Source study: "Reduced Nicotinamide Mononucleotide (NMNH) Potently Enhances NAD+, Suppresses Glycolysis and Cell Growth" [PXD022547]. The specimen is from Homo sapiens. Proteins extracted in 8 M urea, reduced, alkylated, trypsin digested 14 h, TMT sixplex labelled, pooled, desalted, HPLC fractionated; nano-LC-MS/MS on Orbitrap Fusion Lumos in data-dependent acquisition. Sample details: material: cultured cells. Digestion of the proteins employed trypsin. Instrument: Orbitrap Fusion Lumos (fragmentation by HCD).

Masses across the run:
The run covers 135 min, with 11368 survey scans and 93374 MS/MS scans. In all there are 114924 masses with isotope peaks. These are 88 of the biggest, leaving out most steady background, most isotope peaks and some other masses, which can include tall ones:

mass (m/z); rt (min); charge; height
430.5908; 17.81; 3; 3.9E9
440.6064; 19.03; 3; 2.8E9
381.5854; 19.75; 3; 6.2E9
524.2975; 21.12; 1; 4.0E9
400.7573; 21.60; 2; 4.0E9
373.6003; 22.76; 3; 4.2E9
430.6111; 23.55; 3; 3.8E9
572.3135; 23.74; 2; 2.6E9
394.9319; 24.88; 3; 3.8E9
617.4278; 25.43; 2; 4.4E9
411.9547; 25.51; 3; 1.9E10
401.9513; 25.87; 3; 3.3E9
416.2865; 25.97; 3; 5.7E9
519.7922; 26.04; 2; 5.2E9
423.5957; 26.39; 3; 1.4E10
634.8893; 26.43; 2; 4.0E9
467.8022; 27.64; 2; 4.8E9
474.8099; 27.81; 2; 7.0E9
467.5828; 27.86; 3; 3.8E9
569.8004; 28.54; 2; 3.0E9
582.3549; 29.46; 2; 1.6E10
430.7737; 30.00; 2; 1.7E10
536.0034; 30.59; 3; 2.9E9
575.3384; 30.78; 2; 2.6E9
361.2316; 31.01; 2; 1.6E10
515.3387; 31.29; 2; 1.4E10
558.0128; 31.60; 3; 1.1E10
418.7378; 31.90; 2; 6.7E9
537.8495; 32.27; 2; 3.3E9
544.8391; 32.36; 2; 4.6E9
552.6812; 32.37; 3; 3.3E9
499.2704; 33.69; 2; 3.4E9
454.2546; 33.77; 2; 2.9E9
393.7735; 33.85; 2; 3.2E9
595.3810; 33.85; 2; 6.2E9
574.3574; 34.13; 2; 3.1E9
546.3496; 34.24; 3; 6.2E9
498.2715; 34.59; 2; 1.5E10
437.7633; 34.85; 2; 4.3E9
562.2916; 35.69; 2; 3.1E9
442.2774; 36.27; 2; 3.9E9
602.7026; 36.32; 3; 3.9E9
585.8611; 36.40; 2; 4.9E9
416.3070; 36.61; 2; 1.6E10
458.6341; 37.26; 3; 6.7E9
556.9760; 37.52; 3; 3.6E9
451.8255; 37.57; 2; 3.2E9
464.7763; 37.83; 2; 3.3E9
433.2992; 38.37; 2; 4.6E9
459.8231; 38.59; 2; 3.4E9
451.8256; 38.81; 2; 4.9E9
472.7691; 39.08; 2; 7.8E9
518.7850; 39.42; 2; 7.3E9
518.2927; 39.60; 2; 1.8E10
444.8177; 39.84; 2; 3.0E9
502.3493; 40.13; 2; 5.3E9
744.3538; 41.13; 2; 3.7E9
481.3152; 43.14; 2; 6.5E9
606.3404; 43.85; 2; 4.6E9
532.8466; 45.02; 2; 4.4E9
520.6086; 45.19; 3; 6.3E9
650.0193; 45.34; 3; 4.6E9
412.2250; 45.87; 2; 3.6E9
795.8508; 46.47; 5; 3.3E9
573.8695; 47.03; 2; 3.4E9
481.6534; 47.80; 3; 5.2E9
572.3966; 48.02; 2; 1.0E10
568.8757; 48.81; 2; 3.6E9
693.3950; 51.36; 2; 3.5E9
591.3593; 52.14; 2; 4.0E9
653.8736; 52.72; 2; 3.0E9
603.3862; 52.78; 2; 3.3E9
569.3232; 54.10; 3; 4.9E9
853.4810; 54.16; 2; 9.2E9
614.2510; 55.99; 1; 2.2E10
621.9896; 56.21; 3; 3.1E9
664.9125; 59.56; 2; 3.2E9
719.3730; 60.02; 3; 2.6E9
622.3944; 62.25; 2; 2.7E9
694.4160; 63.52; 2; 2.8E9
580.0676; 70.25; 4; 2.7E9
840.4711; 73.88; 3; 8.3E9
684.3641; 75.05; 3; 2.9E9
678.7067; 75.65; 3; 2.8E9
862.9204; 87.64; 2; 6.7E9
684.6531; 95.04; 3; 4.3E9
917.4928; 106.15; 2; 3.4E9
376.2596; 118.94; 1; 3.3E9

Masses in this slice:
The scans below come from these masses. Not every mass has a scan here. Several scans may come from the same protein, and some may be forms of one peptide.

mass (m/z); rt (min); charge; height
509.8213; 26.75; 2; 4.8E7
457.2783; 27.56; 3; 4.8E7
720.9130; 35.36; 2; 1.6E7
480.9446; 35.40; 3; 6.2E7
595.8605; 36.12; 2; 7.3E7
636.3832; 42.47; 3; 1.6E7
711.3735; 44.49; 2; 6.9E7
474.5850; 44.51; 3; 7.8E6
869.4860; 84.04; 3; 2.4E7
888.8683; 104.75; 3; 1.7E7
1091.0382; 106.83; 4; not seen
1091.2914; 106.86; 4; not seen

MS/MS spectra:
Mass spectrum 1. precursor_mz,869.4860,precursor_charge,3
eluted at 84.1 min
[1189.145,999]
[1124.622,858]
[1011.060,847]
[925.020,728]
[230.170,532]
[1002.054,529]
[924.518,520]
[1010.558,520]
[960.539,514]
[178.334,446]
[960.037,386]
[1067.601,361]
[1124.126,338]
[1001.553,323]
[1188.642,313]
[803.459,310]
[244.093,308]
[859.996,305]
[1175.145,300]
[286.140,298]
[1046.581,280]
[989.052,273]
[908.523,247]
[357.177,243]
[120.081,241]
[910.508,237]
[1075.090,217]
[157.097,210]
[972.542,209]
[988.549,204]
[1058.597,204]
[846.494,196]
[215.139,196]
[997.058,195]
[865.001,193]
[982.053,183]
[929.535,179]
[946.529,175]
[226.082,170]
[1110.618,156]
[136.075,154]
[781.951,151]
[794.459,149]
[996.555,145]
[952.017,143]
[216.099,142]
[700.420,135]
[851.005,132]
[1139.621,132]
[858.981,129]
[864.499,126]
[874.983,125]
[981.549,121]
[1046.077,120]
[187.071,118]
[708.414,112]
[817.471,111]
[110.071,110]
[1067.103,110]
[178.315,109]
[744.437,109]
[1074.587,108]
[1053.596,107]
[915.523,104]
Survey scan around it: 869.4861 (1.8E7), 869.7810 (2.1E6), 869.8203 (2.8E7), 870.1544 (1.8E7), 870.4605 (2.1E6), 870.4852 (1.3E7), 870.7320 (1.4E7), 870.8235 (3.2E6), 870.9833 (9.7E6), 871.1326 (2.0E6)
Peak labels: {"immonium F": 120.081, "b2": 157.097, "int(SGA)": 216.099, "intact tag": 230.170, "b3": 286.140, "int(INE)": 357.177, "y11++": 744.437, "b11++": 803.459, "b12++": 859.996, "b13++": 924.518, "b13++ M+1": 925.020, "b14++": 960.037, "b14++ M+1": 960.539, "y9": 1001.553, "b15-NH3++": 1002.054, "b15++": 1010.558, "b15++ M+1": 1011.060, "b16-NH3++": 1058.597, "b16++": 1067.103, "b17++": 1124.126, "b17++ M+1": 1124.622, "b18++": 1188.642}
Candidate: VGEFSGANK(tmt)EK(tmt)LEATINELV (99%)

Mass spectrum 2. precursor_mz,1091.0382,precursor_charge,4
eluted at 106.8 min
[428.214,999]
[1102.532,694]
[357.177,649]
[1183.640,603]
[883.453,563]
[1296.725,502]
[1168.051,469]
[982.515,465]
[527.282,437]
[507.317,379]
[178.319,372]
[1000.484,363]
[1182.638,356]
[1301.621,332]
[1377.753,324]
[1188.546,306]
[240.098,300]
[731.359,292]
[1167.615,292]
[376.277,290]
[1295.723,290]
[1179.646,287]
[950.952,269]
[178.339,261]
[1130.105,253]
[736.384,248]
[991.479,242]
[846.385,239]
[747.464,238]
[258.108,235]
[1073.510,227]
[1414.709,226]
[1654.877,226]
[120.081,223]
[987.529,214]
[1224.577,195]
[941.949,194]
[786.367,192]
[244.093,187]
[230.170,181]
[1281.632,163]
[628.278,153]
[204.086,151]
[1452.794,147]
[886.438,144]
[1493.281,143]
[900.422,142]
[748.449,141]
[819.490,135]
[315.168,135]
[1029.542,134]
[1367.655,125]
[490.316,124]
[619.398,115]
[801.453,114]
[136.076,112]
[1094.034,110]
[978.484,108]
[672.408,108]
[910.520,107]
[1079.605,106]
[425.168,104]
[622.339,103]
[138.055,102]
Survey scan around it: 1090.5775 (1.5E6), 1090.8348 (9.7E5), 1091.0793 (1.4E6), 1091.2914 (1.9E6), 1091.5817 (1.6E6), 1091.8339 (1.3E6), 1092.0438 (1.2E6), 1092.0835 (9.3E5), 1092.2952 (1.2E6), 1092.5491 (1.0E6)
Peak labels: {"immonium F": 120.081, "immonium Y": 136.076, "intact tag": 230.170, "int(DAA)": 258.108, "b4": 672.408, "y6": 731.359, "b5": 819.490, "y7": 846.385, "b13++": 900.422, "b14-H2O++": 941.949, "b14++": 950.952, "b15-H2O++": 991.479, "b15++": 1000.484, "y9": 1073.510, "b17++": 1102.532, "b18++": 1168.051, "y10": 1188.546, "b19++": 1224.577, "y11": 1301.621, "y12": 1414.709}
Candidate: (tmt)-DLLTFPDNVEHC(cam)ETVFGMLLGDTIILDNLDAANHYR (90%)

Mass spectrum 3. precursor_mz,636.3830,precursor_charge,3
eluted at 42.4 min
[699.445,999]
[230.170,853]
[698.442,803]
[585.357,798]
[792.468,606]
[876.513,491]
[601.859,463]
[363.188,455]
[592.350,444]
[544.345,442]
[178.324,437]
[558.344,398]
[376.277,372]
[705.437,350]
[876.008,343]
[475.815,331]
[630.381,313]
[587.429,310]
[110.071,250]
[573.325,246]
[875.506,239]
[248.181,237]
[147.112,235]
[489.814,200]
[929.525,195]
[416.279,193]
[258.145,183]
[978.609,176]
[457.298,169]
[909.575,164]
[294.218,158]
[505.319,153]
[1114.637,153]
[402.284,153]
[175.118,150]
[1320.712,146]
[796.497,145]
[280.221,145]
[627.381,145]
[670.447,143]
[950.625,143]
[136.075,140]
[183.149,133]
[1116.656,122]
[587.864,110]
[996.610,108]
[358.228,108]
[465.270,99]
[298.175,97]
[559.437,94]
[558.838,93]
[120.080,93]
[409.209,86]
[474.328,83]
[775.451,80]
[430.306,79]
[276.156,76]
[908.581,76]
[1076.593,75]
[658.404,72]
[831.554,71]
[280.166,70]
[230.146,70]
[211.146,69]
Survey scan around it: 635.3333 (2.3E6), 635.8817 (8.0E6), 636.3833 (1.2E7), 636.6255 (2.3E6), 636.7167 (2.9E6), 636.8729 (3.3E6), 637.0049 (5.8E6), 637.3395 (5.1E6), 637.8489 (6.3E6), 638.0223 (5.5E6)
Peak labels: {"immonium H": 110.071, "immonium F": 120.080, "intact tag": 230.170, "b1++": 294.218, "y1": 376.277, "b3++": 416.279, "y6++": 465.270, "b4++": 489.814, "y2": 505.319, "b5++": 558.344, "a1": 559.437, "b1": 587.429, "y3": 592.350, "b6++": 601.859, "parent-H2O+++": 630.381, "b7++": 658.404, "y4": 705.437, "y5": 792.468, "b3": 831.554, "y6": 929.525, "a4": 950.625, "b4": 978.609, "y7": 1076.593, "y9": 1320.712}
Candidate: (tmt)-K(tmt)PFFHSLSEK(tmt) (99%)

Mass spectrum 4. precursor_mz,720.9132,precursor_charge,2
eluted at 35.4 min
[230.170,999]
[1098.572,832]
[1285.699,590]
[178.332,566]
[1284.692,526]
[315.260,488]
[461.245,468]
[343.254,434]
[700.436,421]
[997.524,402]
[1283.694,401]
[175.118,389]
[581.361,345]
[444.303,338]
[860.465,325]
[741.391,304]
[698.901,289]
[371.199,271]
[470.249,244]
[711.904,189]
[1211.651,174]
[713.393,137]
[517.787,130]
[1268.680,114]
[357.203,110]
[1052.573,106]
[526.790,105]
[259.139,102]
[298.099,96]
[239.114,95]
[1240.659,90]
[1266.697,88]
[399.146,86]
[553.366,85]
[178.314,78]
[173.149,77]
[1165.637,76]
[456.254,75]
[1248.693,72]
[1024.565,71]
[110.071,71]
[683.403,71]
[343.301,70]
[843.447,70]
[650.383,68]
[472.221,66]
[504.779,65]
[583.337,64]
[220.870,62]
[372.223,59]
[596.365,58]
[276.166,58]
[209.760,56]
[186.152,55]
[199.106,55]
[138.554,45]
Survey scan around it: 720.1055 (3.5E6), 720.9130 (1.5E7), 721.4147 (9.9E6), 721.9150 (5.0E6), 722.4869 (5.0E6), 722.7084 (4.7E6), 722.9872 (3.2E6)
Peak labels: {"immonium H": 110.071, "y1": 175.118, "int(PT)": 199.106, "intact tag": 230.170, "int(TH)": 239.114, "y2-NH3": 259.139, "y2": 276.166, "int(HC(cam))": 298.099, "a1": 315.260, "b1": 343.254, "y3-NH3": 372.223, "int(THC(cam))": 399.146, "b2": 444.303, "b6-H2O++": 461.245, "b6++": 470.249, "int(C(cam)PTL)": 472.221, "b7-H2O++": 517.787, "b7++": 526.790, "a3": 553.366, "b3": 581.361, "b8++": 583.337, "y6-NH3": 683.403, "y6": 700.436, "parent-H2O++": 711.904, "a4": 713.393, "b4": 741.391, "y7-NH3": 843.447, "y7": 860.465, "y8": 997.524, "b7": 1052.573, "y9": 1098.572, "b9-H2O": 1248.693, "b9": 1266.697}
Candidate: (tmt)-ITHC(cam)PTLLTR (99%)

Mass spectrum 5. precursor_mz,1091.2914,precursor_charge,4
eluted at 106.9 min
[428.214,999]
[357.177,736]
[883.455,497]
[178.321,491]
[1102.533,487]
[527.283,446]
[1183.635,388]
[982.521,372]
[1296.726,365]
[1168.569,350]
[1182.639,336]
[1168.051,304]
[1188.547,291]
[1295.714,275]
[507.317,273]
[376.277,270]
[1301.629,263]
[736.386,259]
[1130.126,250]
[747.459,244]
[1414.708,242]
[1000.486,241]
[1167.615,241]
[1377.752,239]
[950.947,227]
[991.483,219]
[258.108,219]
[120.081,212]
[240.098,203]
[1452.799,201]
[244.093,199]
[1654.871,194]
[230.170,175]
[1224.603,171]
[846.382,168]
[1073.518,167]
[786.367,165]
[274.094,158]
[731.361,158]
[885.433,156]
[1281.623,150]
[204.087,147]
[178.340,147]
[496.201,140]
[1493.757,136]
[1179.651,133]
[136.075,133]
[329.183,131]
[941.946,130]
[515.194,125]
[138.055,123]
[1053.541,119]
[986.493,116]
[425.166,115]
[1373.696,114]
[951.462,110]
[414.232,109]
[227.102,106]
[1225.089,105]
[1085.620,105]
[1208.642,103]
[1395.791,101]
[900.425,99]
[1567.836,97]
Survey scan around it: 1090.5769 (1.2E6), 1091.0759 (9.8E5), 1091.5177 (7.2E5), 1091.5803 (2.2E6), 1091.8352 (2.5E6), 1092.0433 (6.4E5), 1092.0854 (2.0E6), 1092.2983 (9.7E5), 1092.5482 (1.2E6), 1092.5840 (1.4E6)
Peak labels: {"immonium F": 120.081, "immonium Y": 136.075, "intact tag": 230.170, "int(DAA)": 258.108, "y6": 731.361, "y7": 846.382, "b13++": 900.425, "b14-H2O++": 941.946, "b14++": 950.947, "b15-H2O++": 991.483, "b15++": 1000.486, "y9": 1073.518, "b17++": 1102.533, "b18++": 1168.051, "y10": 1188.547, "b19++": 1224.603, "y11": 1301.629, "b10": 1373.696, "y12": 1414.708, "b11-NH3": 1493.757}
Candidate: (tmt)-DLLTFPDNVEHC(cam)ETVFGMLLGDTIILDNLDAANHYR via the M+1 peak (90%)

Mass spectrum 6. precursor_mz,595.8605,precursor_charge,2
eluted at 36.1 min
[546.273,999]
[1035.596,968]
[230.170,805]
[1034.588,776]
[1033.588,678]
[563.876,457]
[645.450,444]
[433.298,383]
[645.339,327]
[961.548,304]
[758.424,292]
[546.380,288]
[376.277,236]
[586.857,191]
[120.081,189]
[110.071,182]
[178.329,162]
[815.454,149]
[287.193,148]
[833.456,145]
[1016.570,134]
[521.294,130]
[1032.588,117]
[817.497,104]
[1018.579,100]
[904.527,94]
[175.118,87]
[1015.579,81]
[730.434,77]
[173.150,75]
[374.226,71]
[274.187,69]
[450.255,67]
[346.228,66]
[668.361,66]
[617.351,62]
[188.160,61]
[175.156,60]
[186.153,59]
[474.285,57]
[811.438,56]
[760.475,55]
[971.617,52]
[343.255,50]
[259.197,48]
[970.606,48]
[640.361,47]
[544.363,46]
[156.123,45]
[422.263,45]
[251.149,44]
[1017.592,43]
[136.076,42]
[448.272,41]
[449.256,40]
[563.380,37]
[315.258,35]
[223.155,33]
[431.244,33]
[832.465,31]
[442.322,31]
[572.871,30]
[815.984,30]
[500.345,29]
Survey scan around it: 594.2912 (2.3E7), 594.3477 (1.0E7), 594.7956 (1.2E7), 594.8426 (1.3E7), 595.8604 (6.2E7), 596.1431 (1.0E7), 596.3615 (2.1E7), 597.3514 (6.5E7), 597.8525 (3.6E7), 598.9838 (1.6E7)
Peak labels: {"intact tag": 230.170, "a1": 259.197, "b1": 287.193, "a2": 346.228, "b2": 374.226, "y1": 376.277, "b3": 431.244, "y2": 433.298, "b4": 546.273, "y3": 546.380, "parent-H2O++": 586.857, "b5": 645.339, "y4": 645.450, "a6": 730.434, "b6": 758.424, "y5": 760.475, "b7": 815.454, "y6": 817.497, "y7": 904.527}
Candidate: (tmt)-GSGDVLGK(tmt) (99%)

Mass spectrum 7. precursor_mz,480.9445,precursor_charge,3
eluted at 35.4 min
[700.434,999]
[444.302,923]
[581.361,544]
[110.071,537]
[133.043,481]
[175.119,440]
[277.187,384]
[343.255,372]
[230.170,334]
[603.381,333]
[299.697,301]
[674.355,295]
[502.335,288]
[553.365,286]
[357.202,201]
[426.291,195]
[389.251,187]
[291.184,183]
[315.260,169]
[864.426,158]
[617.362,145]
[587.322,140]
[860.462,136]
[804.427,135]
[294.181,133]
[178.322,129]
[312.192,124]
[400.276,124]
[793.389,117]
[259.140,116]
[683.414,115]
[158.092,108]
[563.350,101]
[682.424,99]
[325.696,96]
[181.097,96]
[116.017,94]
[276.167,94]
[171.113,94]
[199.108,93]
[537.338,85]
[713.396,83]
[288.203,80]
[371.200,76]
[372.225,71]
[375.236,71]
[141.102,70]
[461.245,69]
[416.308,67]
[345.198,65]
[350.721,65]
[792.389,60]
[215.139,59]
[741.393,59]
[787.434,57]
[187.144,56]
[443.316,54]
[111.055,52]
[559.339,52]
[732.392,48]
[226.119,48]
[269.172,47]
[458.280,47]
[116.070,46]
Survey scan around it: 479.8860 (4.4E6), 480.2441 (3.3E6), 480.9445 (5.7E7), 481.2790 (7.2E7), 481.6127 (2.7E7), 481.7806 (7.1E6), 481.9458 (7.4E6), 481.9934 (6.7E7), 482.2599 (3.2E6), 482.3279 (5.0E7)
The same neutral mass as scan 4, at another charge and at about the same time. Recurring here: scan 4's b1, b2, b3, b4, y1, y2, y6 and y7.
Peak labels: {"immonium H": 110.071, "immonium C(cam)": 133.043, "y1-NH3": 158.092, "int(PT-CO)": 171.113, "y1": 175.119, "int(PT-H2O)": 181.097, "int(TL-CO)": 187.144, "int(PT)": 199.108, "int(TL)": 215.139, "intact tag": 230.170, "y2-NH3": 259.140, "y2": 276.167, "b3++": 291.184, "int(PTL-H2O)": 294.181, "int(PTL)": 312.192, "a1": 315.260, "b1": 343.255, "y6++": 350.721, "b4++": 371.200, "y3-NH3": 372.225, "y3": 389.251, "a2": 416.308, "b2-H2O": 426.291, "b2": 444.302, "b6-H2O++": 461.245, "y4": 502.335, "a3": 553.365, "b3-H2O": 563.350, "b3": 581.361, "y5": 603.381, "y6-H2O": 682.424, "y6-NH3": 683.414, "y6": 700.434, "a4": 713.396, "b4": 741.393, "y7": 860.462}
Candidate: (tmt)-ITHC(cam)PTLLTR (99%)

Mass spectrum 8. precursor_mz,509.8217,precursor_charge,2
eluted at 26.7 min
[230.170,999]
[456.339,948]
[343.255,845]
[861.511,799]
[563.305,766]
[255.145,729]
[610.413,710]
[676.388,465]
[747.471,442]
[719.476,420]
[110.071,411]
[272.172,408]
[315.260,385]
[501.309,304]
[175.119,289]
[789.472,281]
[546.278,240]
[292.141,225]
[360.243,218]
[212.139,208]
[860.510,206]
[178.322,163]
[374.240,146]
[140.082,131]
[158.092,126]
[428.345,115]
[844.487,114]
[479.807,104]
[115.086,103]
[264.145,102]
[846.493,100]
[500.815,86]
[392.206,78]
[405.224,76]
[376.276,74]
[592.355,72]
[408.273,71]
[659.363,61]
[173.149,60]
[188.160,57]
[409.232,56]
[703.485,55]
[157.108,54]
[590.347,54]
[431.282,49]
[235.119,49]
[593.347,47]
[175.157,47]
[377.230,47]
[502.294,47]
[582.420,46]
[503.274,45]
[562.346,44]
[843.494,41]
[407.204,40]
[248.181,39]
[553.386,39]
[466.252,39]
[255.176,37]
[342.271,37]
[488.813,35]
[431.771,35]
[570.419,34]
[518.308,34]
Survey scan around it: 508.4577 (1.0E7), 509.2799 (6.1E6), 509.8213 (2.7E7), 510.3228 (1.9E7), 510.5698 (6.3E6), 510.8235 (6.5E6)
Peak labels: {"immonium H": 110.071, "y1-H2O": 157.108, "y1-NH3": 158.092, "y1": 175.119, "intact tag": 230.170, "int(HP)": 235.119, "y2-NH3": 255.145, "y2": 272.172, "int(PGH)": 292.141, "a1": 315.260, "b1": 343.255, "b5++": 374.240, "y3-NH3": 392.206, "int(LPGH)": 405.224, "y3": 409.232, "a2": 428.345, "b2": 456.339, "y4": 466.252, "parent-H2O++": 500.815, "parent-NH3++": 501.309, "y5-NH3": 546.278, "b3": 553.386, "y5": 563.305, "a4": 582.420, "b4": 610.413, "y6-NH3": 659.363, "y6": 676.388, "a5": 719.476, "b5": 747.471}
Candidate: (tmt)-LLPGHPR (99%)

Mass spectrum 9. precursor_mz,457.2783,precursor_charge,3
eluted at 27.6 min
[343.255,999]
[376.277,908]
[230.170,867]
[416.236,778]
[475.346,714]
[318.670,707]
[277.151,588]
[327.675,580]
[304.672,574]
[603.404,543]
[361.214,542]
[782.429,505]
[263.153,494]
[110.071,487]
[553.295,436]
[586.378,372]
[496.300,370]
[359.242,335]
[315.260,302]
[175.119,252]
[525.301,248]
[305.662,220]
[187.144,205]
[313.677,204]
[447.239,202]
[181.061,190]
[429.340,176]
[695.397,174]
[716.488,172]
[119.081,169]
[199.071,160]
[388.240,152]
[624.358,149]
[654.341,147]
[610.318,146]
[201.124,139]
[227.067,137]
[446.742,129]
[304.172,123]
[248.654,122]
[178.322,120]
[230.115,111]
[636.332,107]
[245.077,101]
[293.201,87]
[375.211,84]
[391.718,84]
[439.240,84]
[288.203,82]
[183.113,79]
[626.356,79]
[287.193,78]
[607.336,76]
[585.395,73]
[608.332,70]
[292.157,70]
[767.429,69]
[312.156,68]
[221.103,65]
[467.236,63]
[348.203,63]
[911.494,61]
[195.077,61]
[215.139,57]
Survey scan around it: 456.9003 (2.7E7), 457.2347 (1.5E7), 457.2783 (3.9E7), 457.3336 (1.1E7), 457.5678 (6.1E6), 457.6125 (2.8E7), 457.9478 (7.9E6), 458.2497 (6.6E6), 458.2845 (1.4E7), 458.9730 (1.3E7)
Peak labels: {"immonium H": 110.071, "int(TL-CO)": 187.144, "int(TL)": 215.139, "intact tag": 230.170, "b3++": 277.151, "b1": 287.193, "b4-H2O++": 318.670, "b4++": 327.675, "b5-H2O++": 375.211, "y1": 376.277, "a2": 388.240, "b2": 416.236, "b6-H2O++": 439.240, "y2": 475.346, "a3": 525.301, "b3": 553.295, "y3-H2O": 585.395, "y3-NH3": 586.378, "y3": 603.404, "b4-H2O": 636.332, "b4": 654.341, "y4": 716.488, "b5": 767.429}
Candidate: (tmt)-GEHTLQVK(tmt) (99%)

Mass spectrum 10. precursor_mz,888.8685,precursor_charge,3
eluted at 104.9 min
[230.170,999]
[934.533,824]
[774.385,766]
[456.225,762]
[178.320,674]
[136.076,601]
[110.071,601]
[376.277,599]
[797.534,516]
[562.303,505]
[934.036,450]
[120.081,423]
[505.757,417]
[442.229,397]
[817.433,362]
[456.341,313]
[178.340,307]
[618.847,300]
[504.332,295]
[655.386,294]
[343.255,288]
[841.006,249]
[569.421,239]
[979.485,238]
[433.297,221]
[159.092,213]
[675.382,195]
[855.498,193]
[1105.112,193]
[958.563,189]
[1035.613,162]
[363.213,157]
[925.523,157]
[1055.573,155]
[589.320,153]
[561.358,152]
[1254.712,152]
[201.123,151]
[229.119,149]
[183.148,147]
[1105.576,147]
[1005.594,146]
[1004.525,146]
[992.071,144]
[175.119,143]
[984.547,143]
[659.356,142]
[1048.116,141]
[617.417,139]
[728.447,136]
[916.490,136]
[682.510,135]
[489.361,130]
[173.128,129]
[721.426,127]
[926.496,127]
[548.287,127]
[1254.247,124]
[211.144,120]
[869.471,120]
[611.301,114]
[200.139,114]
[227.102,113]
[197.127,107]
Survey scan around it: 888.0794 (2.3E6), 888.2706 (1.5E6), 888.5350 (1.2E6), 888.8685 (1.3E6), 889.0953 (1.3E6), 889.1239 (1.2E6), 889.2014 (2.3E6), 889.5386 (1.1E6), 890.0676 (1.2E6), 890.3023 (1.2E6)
Peak labels: {"immonium W": 159.092, "y1": 175.119, "intact tag": 230.170, "b1": 343.255, "b2": 456.341, "b3": 569.421, "y6": 655.386, "b4": 682.510, "b5": 797.534, "y13++": 841.006, "y8": 855.498, "y14-NH3++": 925.523, "y14++": 934.036, "y14++ M+1": 934.533, "y9": 984.547}
Candidate: (tmt)-LLLIDWPELK(tmt)ESIPVINGR via the M+1 peak (99%)

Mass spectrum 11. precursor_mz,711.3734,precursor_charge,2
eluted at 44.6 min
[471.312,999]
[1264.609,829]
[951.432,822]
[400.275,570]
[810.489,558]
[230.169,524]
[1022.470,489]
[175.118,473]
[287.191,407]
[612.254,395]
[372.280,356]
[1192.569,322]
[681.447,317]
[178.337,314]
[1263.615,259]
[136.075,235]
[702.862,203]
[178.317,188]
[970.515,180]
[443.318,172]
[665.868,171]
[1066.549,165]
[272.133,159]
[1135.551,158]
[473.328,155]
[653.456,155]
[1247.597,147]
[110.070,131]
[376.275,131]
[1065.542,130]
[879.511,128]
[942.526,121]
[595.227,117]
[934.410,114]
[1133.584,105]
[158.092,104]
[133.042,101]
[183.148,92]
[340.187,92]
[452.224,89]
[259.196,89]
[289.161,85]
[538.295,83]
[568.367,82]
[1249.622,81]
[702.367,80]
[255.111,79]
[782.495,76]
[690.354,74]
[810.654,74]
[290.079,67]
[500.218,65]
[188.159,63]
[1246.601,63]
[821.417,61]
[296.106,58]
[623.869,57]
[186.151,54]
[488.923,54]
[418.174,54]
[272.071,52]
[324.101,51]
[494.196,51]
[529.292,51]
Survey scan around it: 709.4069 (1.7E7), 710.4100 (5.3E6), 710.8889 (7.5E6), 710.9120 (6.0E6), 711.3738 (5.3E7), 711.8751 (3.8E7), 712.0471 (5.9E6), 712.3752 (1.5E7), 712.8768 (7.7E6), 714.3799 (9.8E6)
Peak labels: {"immonium C(cam)": 133.042, "immonium Y": 136.075, "y1-NH3": 158.092, "y1": 175.118, "intact tag": 230.169, "a1": 259.196, "int(EC(cam)-H2O)": 272.071, "y2-NH3": 272.133, "b1": 287.191, "y2": 289.161, "int(EC(cam))": 290.079, "int(C(cam)Y-CO)": 296.106, "int(C(cam)Y)": 324.101, "int(PIE)": 340.187, "a2": 372.280, "b2": 400.275, "a3": 443.318, "y3": 452.224, "b3": 471.312, "int(PIEC(cam))": 500.218, "b4": 568.367, "y4-NH3": 595.227, "y4": 612.254, "a5": 653.456, "b5": 681.447, "parent-H2O++": 702.367, "parent-NH3++": 702.862, "a6": 782.495, "b6": 810.489, "y7-NH3": 934.410, "a7": 942.526, "y7": 951.432, "b7": 970.515, "y8": 1022.470, "b8": 1133.584, "y9": 1135.551}
Candidate: (tmt)-GLAPIEC(cam)YNR (99%)

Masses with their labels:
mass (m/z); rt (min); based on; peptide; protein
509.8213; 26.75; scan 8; (tmt)-LLPGHPR; SMCHD1
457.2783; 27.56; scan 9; (tmt)-GEHTLQVK(tmt); SMCHD1
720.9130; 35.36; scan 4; (tmt)-ITHC(cam)PTLLTR; SMCHD1
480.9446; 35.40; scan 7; (tmt)-ITHC(cam)PTLLTR; SMCHD1
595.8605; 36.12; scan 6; (tmt)-GSGDVLGK(tmt); SMCHD1
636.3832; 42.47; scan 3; (tmt)-K(tmt)PFFHSLSEK(tmt); TXN
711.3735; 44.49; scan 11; (tmt)-GLAPIEC(cam)YNR; SMCHD1
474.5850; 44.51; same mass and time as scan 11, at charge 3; (tmt)-GLAPIEC(cam)YNR; SMCHD1
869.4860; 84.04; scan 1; VGEFSGANK(tmt)EK(tmt)LEATINELV; TXN
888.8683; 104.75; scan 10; (tmt)-LLLIDWPELK(tmt)ESIPVINGR via the M+1 peak; SMCHD1
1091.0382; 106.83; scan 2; (tmt)-DLLTFPDNVEHC(cam)ETVFGMLLGDTIILDNLDAANHYR; SMCHD1
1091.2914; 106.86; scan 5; (tmt)-DLLTFPDNVEHC(cam)ETVFGMLLGDTIILDNLDAANHYR via the M+1 peak; SMCHD1

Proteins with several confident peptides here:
- Scans 1 and 3: 2 peptides of Thioredoxin (TXN, P10599). These scans cover residues 39-48 and 86-105 of its 105 residues.
- Scans 2, 4, 5, 6, 7, 8, 9, 10 and 11: 7 peptides of Structural maintenance of chromosomes flexible hinge domain-containing protein 1 (SMCHD1, A6NHR9). These scans cover residues 499-508, 922-928, 1257-1275, 1337-1344, 1718-1725, 1812-1847 and 1853-1862 of its 2005 residues.